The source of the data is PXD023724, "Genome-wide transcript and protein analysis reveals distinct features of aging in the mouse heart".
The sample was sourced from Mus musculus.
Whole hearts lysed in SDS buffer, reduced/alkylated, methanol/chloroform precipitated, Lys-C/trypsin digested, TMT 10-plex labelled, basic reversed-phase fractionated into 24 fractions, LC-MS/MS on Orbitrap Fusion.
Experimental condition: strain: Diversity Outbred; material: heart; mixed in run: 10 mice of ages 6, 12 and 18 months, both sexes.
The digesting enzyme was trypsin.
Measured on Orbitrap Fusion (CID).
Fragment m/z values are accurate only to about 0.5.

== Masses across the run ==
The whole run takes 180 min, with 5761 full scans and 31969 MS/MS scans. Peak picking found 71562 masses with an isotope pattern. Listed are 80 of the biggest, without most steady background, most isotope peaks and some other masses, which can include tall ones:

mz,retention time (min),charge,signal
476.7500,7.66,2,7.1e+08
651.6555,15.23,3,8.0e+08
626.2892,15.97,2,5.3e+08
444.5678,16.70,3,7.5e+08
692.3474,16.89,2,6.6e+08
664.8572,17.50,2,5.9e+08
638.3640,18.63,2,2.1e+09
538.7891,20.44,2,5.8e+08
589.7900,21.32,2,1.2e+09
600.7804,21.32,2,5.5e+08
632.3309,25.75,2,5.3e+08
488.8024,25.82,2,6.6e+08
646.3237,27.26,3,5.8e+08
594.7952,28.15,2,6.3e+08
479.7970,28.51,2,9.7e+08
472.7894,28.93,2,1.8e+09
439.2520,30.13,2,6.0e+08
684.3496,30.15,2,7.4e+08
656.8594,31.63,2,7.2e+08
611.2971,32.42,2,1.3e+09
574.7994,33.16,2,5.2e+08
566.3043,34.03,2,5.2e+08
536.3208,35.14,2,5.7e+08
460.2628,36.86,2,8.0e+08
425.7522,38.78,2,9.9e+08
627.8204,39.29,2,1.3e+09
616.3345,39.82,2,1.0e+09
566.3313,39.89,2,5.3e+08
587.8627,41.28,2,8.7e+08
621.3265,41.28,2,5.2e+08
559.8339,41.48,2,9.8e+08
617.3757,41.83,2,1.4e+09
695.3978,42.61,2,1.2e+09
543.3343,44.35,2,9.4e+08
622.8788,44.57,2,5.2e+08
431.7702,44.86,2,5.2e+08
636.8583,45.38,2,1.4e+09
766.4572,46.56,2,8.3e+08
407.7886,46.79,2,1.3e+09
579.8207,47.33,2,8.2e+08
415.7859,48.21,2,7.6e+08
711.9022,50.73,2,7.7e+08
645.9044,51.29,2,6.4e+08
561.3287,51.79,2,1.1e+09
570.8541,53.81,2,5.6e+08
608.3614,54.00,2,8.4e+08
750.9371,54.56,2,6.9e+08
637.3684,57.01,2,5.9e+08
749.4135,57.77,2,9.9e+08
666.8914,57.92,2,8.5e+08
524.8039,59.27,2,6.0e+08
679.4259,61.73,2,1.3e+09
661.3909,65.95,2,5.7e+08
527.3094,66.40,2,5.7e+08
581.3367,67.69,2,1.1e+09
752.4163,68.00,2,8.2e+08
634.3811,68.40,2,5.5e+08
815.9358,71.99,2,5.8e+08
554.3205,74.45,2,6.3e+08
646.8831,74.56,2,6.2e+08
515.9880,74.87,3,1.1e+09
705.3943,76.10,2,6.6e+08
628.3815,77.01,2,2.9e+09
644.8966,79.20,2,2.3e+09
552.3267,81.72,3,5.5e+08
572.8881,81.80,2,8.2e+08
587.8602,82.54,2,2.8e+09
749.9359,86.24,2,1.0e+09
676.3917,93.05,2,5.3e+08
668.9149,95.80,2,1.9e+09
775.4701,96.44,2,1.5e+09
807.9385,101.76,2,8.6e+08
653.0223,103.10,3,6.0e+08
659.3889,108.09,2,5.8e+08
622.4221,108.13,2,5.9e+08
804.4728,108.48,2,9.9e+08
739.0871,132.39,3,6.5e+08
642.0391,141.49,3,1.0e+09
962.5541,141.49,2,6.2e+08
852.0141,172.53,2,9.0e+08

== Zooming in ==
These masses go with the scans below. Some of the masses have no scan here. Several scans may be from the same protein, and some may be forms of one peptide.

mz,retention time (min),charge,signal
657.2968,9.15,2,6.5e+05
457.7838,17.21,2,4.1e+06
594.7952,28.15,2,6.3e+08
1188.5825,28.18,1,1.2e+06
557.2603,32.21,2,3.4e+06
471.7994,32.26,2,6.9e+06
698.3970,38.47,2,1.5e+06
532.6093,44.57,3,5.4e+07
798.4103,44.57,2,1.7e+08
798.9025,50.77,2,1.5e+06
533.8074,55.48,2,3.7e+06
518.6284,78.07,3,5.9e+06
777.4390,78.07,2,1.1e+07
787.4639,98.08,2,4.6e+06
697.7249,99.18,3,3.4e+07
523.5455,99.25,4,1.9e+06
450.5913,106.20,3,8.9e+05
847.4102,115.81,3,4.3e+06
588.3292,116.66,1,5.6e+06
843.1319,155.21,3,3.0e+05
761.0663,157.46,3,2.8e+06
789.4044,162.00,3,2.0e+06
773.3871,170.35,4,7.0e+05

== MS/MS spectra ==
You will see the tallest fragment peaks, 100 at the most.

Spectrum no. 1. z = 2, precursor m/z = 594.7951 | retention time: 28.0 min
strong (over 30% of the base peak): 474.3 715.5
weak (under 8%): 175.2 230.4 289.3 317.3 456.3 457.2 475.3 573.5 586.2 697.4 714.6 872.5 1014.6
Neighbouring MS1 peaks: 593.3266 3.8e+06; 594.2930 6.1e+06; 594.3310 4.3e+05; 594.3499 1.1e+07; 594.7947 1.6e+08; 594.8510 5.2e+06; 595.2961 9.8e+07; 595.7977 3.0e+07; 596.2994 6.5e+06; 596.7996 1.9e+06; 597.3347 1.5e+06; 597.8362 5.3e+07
Top candidate: (tmt)-SPWDPSDR, 90%
Protein: Natriuretic peptides A (Nppa, P05125)
Annotation: 474.3: y4+ | 715.5: b4+ | 1014.6: b7+ | 317.3: b1+ | 872.5: y7+ | 175.2: y1+ | 475.3: y4+ 13C | 457.2: y4-NH3+ | 456.3: y4-H2O+ | 289.3: a1+ | 697.4: b4-H2O+

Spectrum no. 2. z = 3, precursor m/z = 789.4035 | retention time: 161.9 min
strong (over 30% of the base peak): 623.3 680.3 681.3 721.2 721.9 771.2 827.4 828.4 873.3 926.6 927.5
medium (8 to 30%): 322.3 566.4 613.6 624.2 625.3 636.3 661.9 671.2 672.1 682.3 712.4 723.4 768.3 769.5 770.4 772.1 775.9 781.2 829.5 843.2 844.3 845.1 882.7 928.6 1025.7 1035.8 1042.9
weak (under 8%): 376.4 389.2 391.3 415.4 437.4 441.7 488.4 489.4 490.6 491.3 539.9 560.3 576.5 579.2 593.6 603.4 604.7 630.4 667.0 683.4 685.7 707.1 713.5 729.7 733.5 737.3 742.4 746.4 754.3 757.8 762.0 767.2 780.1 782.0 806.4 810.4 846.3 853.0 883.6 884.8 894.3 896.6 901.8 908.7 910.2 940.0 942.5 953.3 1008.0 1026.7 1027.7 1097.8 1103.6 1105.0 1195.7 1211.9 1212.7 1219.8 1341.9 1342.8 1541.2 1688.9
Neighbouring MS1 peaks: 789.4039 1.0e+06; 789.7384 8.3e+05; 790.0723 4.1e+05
Top candidate: (tmt)-TGPQVGLC(cam)LDAVVFGGEDFR, 99%
Protein: Citramalyl-CoA lyase, mitochondrial (Clybl, Q8R4N0)
Annotation: 680.3: y6+ | 828.4: y15++ | 721.2: b12++ | 827.4: y7+ | 623.3: y5+ | 926.6: y8+ | 844.3: b14++ | 770.4: b13++ | 1025.7: y9+ | 882.7: b7+ | 712.4: b5+ | 322.3: y2+ | 566.4: y4+ | 636.3: b10++ | 671.2: b11++ | 613.6: b4+ | 713.5: b5+ 13C | 883.6: b7+ 13C | 1341.9: b11+ | 1342.8: b11+ 13C | 437.4: y3+ | 1026.7: y9+ 13C | 810.4: y7-NH3+

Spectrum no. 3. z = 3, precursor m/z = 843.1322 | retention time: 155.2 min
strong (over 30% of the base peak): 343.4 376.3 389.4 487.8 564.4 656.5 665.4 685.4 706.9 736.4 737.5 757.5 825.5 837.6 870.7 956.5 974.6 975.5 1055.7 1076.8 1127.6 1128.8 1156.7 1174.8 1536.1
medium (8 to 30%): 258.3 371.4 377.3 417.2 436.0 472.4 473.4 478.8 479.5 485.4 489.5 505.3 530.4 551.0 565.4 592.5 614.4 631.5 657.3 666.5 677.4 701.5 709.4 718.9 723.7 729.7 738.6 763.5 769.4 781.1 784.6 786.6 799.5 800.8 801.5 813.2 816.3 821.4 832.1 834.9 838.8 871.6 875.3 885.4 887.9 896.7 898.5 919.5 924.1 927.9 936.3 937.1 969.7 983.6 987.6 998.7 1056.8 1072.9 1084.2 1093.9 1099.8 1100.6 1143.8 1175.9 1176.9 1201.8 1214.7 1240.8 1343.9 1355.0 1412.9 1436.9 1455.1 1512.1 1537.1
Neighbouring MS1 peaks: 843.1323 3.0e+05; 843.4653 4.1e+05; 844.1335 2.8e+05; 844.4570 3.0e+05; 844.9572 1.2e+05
Top candidate: (tmt)-LPTDTLQELLTVHTAC(cam)EK(tmt), 99%
Protein: Guanylate-binding protein 7 (Gbp7, Q91Z40)
Annotation: 974.6: y6+ | 837.6: y5+ | 736.4: y4+ | 343.4: b1+ | 975.5: y6+ 13C | 665.4: y3+ | 376.3: y1+ | 656.5: b4+ | 1127.6: b8+ | 1076.8: b17++ | 757.5: b5+ | 487.8: y6++ | 1128.8: b8+ 13C | 1174.8: y8+ | 870.7: b6+ | 737.5: y4+ 13C | 998.7: b7+ | 1175.9: y8+ 13C | 1240.8: b9+ | 838.8: y5+ 13C | 666.5: y3+ 13C | 871.6: b6+ 13C | 377.3: y1+ 13C | 1455.1: b11+ | 896.7: b14++ | 657.3: b4+ 13C

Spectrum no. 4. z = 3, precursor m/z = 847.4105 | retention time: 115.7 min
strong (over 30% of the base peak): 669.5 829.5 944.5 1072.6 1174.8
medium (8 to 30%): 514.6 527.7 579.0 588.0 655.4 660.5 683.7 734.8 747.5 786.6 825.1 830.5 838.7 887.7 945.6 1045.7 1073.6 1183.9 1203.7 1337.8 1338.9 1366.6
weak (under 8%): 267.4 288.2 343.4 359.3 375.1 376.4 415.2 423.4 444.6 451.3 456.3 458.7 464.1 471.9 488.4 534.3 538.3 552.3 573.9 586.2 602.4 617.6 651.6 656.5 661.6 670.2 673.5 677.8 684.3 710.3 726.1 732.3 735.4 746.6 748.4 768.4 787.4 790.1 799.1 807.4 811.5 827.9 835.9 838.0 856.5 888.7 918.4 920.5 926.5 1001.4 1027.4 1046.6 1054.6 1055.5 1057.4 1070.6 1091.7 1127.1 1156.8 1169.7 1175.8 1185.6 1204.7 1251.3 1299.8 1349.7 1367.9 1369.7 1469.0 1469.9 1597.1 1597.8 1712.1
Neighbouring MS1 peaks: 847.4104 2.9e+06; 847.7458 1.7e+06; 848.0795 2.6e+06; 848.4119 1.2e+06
Top candidate: (tmt)-ILAQMTGTEYMQDPDEEALR, 99%
Protein: LIM domain-binding protein 3 (Ldb3, Q9JKS4)
Annotation: 944.5: y8+ | 829.5: y7+ | 1072.6: y9+ | 1174.8: b9+ | 669.5: b10++ | 786.6: b5+ | 945.6: y8+ 13C | 1337.8: b10+ | 1203.7: y10+ | 830.5: y7+ 13C | 655.4: b4+ | 887.7: b6+ | 1073.6: y9+ 13C | 734.8: b11++ | 588.0: b9++ | 1183.9: b19++ | 1045.7: b8+ | 660.5: b10-H2O++ | 1338.9: b10+ 13C | 1366.6: y11+ | 683.7: y11++ | 527.7: b3+ | 359.3: y3+ | 602.4: y10++ | 488.4: y4+ | 1204.7: y10+ 13C | 1469.0: b11+ | 1055.5: y9-NH3+ | 617.6: y5+ | 456.3: b2+ | 1054.6: y9-H2O+ | 1175.8: b9+ 13C | 343.4: b1+ | 811.5: y7-H2O+ | 1469.9: b11+ 13C | 787.4: b5+ 13C | 888.7: b6+ 13C | 856.5: b13++ | 1712.1: b13+ | 288.2: y2+ | 732.3: y6+ | 656.5: b4+ 13C | 1046.6: b8+ 13C | 1156.8: b9-H2O+ | 1127.1: b18++

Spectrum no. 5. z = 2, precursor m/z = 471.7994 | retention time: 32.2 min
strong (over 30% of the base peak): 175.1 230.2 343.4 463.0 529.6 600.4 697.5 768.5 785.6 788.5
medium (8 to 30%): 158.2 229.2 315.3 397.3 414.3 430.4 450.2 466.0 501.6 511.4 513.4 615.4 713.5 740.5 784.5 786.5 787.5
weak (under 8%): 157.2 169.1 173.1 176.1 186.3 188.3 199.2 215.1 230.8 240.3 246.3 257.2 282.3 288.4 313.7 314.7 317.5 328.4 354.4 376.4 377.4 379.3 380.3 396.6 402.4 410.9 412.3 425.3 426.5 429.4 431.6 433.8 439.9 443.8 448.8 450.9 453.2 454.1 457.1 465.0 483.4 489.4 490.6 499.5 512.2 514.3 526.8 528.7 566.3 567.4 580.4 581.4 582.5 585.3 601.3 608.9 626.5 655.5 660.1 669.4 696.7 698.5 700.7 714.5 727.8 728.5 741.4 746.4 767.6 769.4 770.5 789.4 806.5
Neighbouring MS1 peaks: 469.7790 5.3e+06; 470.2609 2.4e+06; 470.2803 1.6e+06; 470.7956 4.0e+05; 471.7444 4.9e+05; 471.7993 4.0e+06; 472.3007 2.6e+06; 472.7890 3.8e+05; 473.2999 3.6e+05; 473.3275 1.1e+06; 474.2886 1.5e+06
Top candidate: (tmt)-ISVPAAR, 98%
Protein: Synaptopodin 2-like protein (Synpo2l, Q8BWB1)
Annotation: 529.6: b3+ | 600.4: y6+ | 697.5: b5+ | 768.5: b6+ | 463.0: precursor-H2O++ | 175.1: y1+ | 343.4: b1+ | 414.3: y4+ | 397.3: y4-NH3+ | 430.4: b2+ | 315.3: a1+ | 511.4: b3-H2O+ | 158.2: y1-NH3+ | 513.4: y5+ | 229.2: y2-NH3+ | 501.6: a3+ | 740.5: a6+ | 412.3: b2-H2O+ | 769.4: b6+ 13C | 698.5: b5+ 13C | 601.3: y6+ 13C | 157.2: y1-H2O+ | 626.5: b4+ | 246.3: y2+ | 514.3: y5+ 13C

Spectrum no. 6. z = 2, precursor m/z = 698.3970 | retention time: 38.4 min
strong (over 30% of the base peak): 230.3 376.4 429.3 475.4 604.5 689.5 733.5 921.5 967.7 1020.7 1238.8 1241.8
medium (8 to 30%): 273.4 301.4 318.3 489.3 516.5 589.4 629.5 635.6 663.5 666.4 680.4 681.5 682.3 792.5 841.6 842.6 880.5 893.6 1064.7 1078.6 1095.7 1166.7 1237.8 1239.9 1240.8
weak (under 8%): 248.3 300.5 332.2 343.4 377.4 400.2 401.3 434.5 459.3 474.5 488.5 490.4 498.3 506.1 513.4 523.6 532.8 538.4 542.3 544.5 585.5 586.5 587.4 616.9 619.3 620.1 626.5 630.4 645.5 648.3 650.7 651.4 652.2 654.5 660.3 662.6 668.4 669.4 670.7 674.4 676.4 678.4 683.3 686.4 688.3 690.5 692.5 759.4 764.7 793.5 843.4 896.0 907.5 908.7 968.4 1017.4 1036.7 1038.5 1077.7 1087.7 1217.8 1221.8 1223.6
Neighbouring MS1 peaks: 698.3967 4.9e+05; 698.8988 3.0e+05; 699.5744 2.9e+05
Top candidate: (tmt)-AQSFEEVK(tmt), 99%
Protein: Cardiomyopathy-associated protein 5 (Cmya5, Q70KF4)
Annotation: 689.5: precursor-H2O++ | 921.5: b6+ | 475.4: y2+ | 376.4: y1+ | 967.7: y6+ | 1020.7: b7+ | 604.5: y3+ | 733.5: y4+ | 429.3: b2+ | 792.5: b5+ | 1095.7: y7+ | 880.5: y5+ | 516.5: b3+ | 301.4: b1+ | 663.5: b4+ | 893.6: a6+ | 273.4: a1+ | 1078.6: y7-NH3+ | 377.4: y1+ 13C | 587.4: y3-NH3+ | 586.5: y3-H2O+ | 645.5: b4-H2O+ | 498.3: b3-H2O+ | 793.5: b5+ 13C | 1077.7: y7-H2O+ | 401.3: a2+

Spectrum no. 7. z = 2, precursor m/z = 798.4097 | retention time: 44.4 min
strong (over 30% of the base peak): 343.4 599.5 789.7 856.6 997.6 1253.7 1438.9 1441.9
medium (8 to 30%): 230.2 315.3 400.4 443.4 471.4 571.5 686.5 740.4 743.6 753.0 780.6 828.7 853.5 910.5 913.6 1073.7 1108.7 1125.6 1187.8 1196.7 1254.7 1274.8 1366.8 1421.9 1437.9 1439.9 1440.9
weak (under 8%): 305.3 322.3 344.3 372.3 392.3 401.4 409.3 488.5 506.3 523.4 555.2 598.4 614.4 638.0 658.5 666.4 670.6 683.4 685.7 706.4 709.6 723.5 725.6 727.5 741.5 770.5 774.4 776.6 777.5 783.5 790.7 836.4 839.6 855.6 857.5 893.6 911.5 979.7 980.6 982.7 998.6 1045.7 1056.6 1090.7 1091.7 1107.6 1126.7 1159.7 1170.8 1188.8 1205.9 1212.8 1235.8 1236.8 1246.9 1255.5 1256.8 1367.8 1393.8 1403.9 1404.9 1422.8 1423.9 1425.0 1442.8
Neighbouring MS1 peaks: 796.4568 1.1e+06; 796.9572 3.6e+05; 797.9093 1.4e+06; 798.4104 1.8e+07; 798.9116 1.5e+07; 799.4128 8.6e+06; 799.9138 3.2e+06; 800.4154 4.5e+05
Top candidate: (tmt)-IGAQSGLGC(cam)NSFR, 99%
Protein: Natriuretic peptides A (Nppa, P05125)
Annotation: 1253.7: y12+ | 789.7: precursor-H2O++ | 997.6: y9+ | 856.6: b7+ | 599.5: b4+ | 343.4: b1+ | 743.6: b6+ | 740.4: y6+ | 910.5: y8+ | 1125.6: y10+ | 400.4: b2+ | 471.4: b3+ | 315.3: a1+ | 686.5: b5+ | 1187.8: b10+ | 1421.9: b12+ | 1196.7: y11+ | 913.6: b8+ | 828.7: a7+ | 1274.8: b11+ | 1108.7: y10-NH3+ | 1073.7: b9+ | 1254.7: y12+ 13C | 571.5: a4+ | 443.4: a3+ | 853.5: y7+ | 723.5: y6-NH3+ | 523.4: y4+ | 322.3: y2+ | 506.3: y4-NH3+ | 1403.9: b12-H2O+ | 409.3: y3+ | 658.5: a5+ | 1393.8: a12+ | 392.3: y3-NH3+ | 1045.7: a9+ | 683.4: y5+ | 401.4: b2+ 13C | 980.6: y9-NH3+ | 998.6: y9+ 13C | 1235.8: y12-H2O+ | 1107.6: y10-H2O+ | 1256.8: b11-H2O+ | 666.4: y5-NH3+ | 1422.8: b12+ 13C | 1126.7: y10+ 13C | 911.5: y8+ 13C | 1188.8: b10+ 13C | 741.5: y6+ 13C | 857.5: b7+ 13C

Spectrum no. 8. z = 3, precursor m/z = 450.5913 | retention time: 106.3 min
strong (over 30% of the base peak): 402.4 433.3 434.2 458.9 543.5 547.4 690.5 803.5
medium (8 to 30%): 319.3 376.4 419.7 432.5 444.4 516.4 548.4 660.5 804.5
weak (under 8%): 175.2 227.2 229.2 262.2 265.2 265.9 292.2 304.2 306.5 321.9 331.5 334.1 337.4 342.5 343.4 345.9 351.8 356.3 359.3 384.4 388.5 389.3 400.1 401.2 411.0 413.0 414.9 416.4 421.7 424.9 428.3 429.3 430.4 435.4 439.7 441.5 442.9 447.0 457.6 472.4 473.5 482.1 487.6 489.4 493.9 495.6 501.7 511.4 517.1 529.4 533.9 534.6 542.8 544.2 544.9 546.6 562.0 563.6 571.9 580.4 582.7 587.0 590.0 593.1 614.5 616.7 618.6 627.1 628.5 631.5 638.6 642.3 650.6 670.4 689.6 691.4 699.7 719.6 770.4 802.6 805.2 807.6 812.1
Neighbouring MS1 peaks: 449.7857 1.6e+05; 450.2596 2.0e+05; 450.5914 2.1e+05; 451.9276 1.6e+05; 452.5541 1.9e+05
Top candidate: (tmt)-DVVFLIDGSR, 99%
Protein: Collagen, type VI, alpha 3 (Col6a3, J3QQ16)
Annotation: 434.2: y4+ | 547.4: y5+ | 803.5: b5+ | 458.9: b6++ | 690.5: b4+ | 402.4: b5++ | 543.5: b3+ | 319.3: y3+ | 804.5: b5+ 13C | 660.5: y6+ | 444.4: b2+ | 548.4: y5+ 13C | 516.4: b7++ | 435.4: y4+ 13C | 175.2: y1+ | 691.4: b4+ 13C | 807.6: y7+ | 262.2: y2+

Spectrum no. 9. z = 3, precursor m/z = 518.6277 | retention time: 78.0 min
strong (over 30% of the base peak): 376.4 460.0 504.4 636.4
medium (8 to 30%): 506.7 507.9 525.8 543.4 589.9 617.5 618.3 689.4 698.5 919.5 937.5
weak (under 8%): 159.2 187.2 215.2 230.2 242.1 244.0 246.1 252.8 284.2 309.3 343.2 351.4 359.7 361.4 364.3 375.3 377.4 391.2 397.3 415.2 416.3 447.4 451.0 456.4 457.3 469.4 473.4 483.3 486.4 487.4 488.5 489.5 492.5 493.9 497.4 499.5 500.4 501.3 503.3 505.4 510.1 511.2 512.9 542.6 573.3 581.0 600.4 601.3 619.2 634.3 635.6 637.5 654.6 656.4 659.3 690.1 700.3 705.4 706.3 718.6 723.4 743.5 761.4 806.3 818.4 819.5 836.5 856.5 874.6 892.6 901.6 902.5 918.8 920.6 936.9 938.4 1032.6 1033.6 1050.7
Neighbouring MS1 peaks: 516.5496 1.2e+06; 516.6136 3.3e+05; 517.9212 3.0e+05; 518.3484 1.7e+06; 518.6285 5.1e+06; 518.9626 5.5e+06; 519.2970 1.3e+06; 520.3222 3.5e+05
Top candidate: SASYNLSLTLQK(tmt), 99%
Protein: LIM domain-binding protein 3 (Ldb3, Q9JKS4)
Annotation: 504.4: y2+ | 376.4: y1+ | 636.4: b6+ | 460.0: y6++ | 919.5: b9-H2O+ | 525.8: b10++ | 698.5: y10++ | 618.3: b6-H2O+ | 617.5: y3+ | 937.5: b9+ | 689.4: y10-H2O++ | 589.9: b11++ | 309.3: y3++ | 836.5: b8+ | 505.4: y2+ 13C | 252.8: y2++ | 818.4: b8-H2O+ | 159.2: b2+ | 469.4: b9++ | 920.6: b9-H2O+ 13C | 723.4: b7+ | 718.6: y4+ | 705.4: b7-H2O+ | 1050.7: b10+ | 1032.6: b10-H2O+ | 487.4: y2-NH3+ | 581.0: b11-H2O++ | 637.5: b6+ 13C | 819.5: b8-H2O+ 13C | 938.4: b9+ 13C | 377.4: y1+ 13C | 1033.6: b10-H2O+ 13C | 488.5: y2-NH3+ 13C

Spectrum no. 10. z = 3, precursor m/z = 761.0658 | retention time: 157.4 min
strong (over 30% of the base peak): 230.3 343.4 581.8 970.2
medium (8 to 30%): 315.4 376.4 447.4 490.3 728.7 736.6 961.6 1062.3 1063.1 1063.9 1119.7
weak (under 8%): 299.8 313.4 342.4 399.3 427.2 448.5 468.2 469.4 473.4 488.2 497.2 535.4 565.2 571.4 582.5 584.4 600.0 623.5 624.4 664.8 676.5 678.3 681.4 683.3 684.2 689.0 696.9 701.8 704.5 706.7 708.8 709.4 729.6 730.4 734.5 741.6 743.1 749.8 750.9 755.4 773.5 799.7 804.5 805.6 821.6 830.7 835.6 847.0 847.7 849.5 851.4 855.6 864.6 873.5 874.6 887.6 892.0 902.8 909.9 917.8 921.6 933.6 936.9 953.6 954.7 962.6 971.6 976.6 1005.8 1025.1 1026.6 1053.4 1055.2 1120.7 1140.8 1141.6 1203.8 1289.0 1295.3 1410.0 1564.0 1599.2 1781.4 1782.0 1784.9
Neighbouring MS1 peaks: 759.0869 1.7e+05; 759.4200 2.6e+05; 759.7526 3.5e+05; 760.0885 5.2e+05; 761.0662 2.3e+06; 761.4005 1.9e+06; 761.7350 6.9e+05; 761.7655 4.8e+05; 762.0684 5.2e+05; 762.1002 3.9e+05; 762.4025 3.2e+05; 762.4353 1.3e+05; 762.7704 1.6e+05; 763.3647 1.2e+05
Top candidate: (tmt)-LPSGVFSSDFQEFVNK(tmt) plus a sodium ion in place of a proton (+21.982 Da), site not determined, 90%
Protein: Dual specificity mitogen-activated protein kinase kinase 2 (Map2k2, Q63932)
Annotation: 970.2: y15++ | 343.4: b1+ | 315.4: a1+ | 376.4: y1+ | 490.3: y2+ | 736.6: y4+ | 1140.8: y7+ | 847.0: b13++ | 953.6: b15++ | 921.6: y14++ | 773.5: b12++ | 917.8: b7+ | 849.5: y12++ | 830.7: b6+ | 584.4: b4+

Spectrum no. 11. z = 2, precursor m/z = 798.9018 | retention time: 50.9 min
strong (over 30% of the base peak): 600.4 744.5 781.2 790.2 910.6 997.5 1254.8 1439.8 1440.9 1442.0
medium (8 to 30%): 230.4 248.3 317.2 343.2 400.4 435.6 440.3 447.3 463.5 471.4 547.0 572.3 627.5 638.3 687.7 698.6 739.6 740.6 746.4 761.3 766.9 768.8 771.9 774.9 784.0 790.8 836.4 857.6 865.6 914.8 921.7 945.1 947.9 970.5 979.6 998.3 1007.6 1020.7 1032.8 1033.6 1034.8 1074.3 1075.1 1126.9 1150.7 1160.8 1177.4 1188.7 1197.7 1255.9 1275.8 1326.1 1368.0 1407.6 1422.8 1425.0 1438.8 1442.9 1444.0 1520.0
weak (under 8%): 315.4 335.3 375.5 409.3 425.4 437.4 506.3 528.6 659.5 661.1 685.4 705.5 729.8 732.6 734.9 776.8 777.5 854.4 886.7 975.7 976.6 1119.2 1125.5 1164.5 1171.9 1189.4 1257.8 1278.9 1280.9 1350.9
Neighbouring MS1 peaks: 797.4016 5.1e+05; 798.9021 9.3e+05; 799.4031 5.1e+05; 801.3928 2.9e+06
Relative to scan 7, this peptide measures about 0.98 Da heavier. Shared peaks include scan 7's b1+, b2+, b3+, y3+, y6+, y8+ and y9+.
Top candidate: (tmt)-IGAQ(deam)SGLGC(cam)NSFR, 99%
Protein: Natriuretic peptides A (Nppa, P05125)
Annotation: 1254.8: y12+ | 790.2: precursor-H2O++ | 997.5: y9+ | 910.6: y8+ | 600.4: b4+ | 744.5: b6+ | 1188.7: b10+ | 471.4: b3+ | 343.2: b1+ | 1197.7: y11+ | 857.6: b7+ | 400.4: b2+ | 1126.9: y10+ | 914.8: b8+ | 1422.8: b12+ | 979.6: y9-H2O+ | 687.7: b5+ | 1275.8: b11+ | 740.6: y6+ | 1255.9: y12+ 13C | 1257.8: b11-H2O+ | 1171.9: b10-NH3+ | 315.4: a1+ | 886.7: a8+ | 506.3: y4-NH3+ | 409.3: y3+ | 659.5: a5+

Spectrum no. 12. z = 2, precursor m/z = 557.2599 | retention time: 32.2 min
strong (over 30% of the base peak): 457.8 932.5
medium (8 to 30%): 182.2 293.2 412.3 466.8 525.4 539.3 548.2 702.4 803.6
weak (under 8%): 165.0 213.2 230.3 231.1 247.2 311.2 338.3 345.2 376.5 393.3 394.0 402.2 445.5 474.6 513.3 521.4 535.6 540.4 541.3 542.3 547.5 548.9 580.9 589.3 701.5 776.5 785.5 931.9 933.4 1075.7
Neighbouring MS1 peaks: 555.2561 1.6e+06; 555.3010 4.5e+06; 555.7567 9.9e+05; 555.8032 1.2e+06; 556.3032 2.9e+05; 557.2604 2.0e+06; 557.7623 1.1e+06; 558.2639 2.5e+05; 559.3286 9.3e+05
Top candidate: (tmt)-DEDITEY, 99%
Protein: Glutathione S-transferase kappa 1 (Gstk1, Q9DCM2)
Annotation: 932.5: b6+ | 702.4: b4+ | 182.2: y1+ | 803.6: b5+ | 412.3: y3+ | 548.2: precursor-H2O++ | 293.2: y2-H2O+ | 525.4: y4+ | 933.4: b6+ 13C | 311.2: y2+ | 785.5: b5-H2O+ | 165.0: y1-NH3+ | 589.3: b3+ | 345.2: b1+

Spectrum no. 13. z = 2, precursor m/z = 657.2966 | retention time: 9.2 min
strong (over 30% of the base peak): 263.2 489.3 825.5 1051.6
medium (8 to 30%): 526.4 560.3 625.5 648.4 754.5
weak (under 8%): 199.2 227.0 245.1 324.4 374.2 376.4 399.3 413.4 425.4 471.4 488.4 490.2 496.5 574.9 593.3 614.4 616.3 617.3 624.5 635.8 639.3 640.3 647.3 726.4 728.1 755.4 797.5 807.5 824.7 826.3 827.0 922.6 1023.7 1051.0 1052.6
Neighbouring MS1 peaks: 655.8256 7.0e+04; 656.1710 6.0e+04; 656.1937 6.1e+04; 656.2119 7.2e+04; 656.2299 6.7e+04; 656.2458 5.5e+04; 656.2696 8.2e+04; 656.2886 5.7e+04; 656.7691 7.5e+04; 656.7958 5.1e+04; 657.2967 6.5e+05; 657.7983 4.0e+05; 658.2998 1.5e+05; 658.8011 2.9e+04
Top candidate: (tmt)-EEEHAPEPM(ox), 99%
Protein: Cardiomyopathy-associated protein 5 (Cmya5, Q70KF4)
Annotation: 825.5: b5+ | 263.2: y2+ | 1051.6: b7+ | 489.3: y4+ | 754.5: b4+ | 648.4: precursor-H2O++ | 560.3: y5+ | 526.4: b7++ | 488.4: b2+ | 617.3: b3+ | 797.5: a5+ | 574.9: b8++ | 1052.6: b7+ 13C | 490.2: y4+ 13C | 755.4: b4+ 13C

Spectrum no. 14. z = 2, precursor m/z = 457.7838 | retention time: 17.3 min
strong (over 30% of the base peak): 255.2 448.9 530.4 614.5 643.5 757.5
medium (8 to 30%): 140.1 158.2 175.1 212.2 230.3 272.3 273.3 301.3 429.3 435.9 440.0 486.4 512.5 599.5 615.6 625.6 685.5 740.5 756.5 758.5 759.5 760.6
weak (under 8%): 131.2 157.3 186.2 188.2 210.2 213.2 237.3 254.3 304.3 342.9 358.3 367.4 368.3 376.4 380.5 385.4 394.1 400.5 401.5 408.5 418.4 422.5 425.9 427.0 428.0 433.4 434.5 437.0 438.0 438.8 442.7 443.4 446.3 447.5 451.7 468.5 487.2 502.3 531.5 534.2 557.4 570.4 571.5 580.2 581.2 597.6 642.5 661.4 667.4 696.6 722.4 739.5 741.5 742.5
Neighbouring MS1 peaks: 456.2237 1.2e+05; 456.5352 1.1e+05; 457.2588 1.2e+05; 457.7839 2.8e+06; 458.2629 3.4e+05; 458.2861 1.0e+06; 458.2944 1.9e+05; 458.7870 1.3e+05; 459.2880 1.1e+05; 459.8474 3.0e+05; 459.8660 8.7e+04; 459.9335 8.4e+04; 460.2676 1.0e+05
Top candidate: (tmt)-AGATIPR, 99%
Protein: Papilin (Papln, Q9EPX2)
Annotation: 643.5: b5+ | 255.2: y2-NH3+ | 530.4: b4+ | 448.9: precursor-H2O++ | 614.5: y6+ | 272.3: y2+ | 175.1: y1+ | 301.3: b1+ | 158.2: y1-NH3+ | 486.4: y4+ | 512.5: b4-H2O+ | 429.3: b3+ | 740.5: b6+ | 557.4: y5+ | 385.4: y3+ | 358.3: b2+ | 401.5: a3+ | 254.3: y2-H2O+ | 468.5: y4-H2O+ | 157.3: y1-H2O+ | 531.5: b4+ 13C | 487.2: y4+ 13C | 741.5: b6+ 13C

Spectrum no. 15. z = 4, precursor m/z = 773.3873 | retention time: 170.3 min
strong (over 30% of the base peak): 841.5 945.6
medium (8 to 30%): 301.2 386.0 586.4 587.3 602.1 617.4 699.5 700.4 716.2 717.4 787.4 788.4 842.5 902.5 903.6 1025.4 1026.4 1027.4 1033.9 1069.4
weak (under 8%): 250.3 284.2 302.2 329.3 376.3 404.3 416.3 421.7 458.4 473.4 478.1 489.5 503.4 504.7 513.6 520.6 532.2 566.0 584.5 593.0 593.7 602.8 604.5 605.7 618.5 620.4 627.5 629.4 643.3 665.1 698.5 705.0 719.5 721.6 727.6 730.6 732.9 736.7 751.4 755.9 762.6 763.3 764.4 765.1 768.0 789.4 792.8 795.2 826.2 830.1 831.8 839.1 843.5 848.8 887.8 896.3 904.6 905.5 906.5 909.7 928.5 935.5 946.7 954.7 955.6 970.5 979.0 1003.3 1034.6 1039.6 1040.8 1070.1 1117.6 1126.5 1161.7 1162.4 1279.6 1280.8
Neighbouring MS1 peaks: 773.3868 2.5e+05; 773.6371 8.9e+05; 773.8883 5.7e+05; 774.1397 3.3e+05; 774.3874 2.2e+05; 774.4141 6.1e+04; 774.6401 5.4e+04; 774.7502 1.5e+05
Top candidate: (tmt)-VEQIAAIAQELNELDYHDAVNVNDR with a sodium ion in place of a proton (+21.982 Da); the site is not settled, 90%
Protein: Alpha-actinin-2 (Actn2, Q9JI91)
Annotation: 841.5: b6+ | 602.1: y10++ | 902.5: y8+ | 787.4: y7+ | 617.4: y5+ | 842.5: b6+ 13C | 586.4: b3+ | 788.4: y7+ 13C | 1069.4: y18++ | 301.2: a1+ | 716.2: y12++ or y6+ | 699.5: b4+ | 386.0: b5++ | 1033.9: y17++ | 587.3: b3+ 13C | 618.5: y5+ 13C | 954.7: b7+ | 404.3: y3+ | 1039.6: y9+ | 458.4: b2+ | 329.3: b1+

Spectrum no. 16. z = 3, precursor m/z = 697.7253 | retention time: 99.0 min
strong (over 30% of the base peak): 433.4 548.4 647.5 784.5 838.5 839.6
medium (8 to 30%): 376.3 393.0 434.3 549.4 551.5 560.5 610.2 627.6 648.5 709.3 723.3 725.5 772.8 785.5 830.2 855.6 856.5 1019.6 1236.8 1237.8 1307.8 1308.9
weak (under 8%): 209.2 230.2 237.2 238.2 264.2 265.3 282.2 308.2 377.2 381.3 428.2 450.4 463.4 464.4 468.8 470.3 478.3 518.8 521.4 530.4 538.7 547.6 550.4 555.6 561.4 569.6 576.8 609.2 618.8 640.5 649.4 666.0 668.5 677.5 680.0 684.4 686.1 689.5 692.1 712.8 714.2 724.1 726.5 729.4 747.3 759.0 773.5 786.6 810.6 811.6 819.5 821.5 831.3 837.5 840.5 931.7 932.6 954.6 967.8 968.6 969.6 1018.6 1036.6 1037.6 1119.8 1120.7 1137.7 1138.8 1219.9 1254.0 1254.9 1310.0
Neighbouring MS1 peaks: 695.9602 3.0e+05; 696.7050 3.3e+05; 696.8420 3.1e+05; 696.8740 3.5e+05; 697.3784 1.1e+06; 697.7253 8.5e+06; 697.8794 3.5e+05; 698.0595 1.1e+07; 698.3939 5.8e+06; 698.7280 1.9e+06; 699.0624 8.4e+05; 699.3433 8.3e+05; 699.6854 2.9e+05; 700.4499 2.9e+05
Top candidate: (tmt)-YGAFGLPTTVAHVDGK(tmt), 99%
Protein: Glutathione S-transferase kappa 1 (Gstk1, Q9DCM2)
Annotation: 548.4: y3+ | 838.5: b6+ | 647.5: y4+ | 433.4: y2+ | 839.6: b6+ 13C | 784.5: y5+ | 723.3: b12++ | 855.6: y6+ | 549.4: y3+ 13C | 772.8: b13++ | 785.5: y5+ 13C | 830.2: b14++ | 1307.8: b11+ | 393.0: y5++ | 376.3: y1+ | 648.5: y4+ 13C | 610.2: b10-H2O++ | 856.5: y6+ 13C | 434.3: y2+ 13C | 627.6: y10++ | 560.5: b9-H2O++ | 1236.8: b10+ | 725.5: b5+ | 377.2: y1+ 13C | 668.5: b4+ | 1137.7: b9+ | 1036.6: b8+ | 521.4: b3+ | 530.4: y3-H2O+ | 450.4: b2+ | 1138.8: b9+ 13C | 810.6: a6+ | 954.6: y7+

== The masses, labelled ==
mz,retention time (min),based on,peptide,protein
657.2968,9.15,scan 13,(tmt)-EEEHAPEPM(ox),Cmya5
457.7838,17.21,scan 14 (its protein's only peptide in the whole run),(tmt)-AGATIPR,Papln (rests on one peptide)
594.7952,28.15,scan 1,(tmt)-SPWDPSDR,Nppa
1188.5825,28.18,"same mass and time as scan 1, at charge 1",(tmt)-SPWDPSDR,Nppa
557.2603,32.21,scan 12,(tmt)-DEDITEY,Gstk1
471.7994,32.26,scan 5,(tmt)-ISVPAAR,Synpo2l
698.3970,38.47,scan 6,(tmt)-AQSFEEVK(tmt),Cmya5
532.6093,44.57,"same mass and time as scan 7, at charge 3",(tmt)-IGAQSGLGC(cam)NSFR,Nppa
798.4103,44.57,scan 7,(tmt)-IGAQSGLGC(cam)NSFR,Nppa
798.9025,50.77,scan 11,(tmt)-IGAQ(deam)SGLGC(cam)NSFR,Nppa
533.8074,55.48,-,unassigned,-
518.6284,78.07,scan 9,SASYNLSLTLQK(tmt),Ldb3
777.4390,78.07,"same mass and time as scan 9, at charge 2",SASYNLSLTLQK(tmt),Ldb3
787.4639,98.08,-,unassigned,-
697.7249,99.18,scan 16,(tmt)-YGAFGLPTTVAHVDGK(tmt),Gstk1
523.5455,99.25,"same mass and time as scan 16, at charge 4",(tmt)-YGAFGLPTTVAHVDGK(tmt),Gstk1
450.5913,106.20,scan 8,(tmt)-DVVFLIDGSR,Col6a3
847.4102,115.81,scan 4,(tmt)-ILAQMTGTEYMQDPDEEALR,Ldb3
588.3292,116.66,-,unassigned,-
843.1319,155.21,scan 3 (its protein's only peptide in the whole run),(tmt)-LPTDTLQELLTVHTAC(cam)EK(tmt),Gbp7 (rests on one peptide)
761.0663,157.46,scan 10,"(tmt)-LPSGVFSSDFQEFVNK(tmt), carrying a sodium ion in place of a proton (+21.982 Da) at an undetermined site",Map2k2
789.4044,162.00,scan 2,(tmt)-TGPQVGLC(cam)LDAVVFGGEDFR,Clybl
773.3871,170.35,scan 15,(tmt)-VEQIAAIAQELNELDYHDAVNVNDR with a sodium ion in place of a proton (+21.982 Da); the site is not settled,Actn2

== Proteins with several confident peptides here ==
- Scans 1, 7 and 11: 2 peptides of Natriuretic peptides A (Nppa, P05125). These scans cover residues 99-106 and 137-149 of its 152 residues.
- Scans 4 and 9: 2 peptides of LIM domain-binding protein 3 (Ldb3, Q9JKS4). These scans cover residues 71-82 and 274-293 of its 723 residues.
- Scans 6 and 13: 2 peptides of Cardiomyopathy-associated protein 5 (Cmya5, Q70KF4). These scans cover residues 675-683 and 3277-3284 of its 3739 residues.
- Scans 12 and 16: 2 peptides of Glutathione S-transferase kappa 1 (Gstk1, Q9DCM2). These scans cover residues 129-135 and 178-193 of its 226 residues.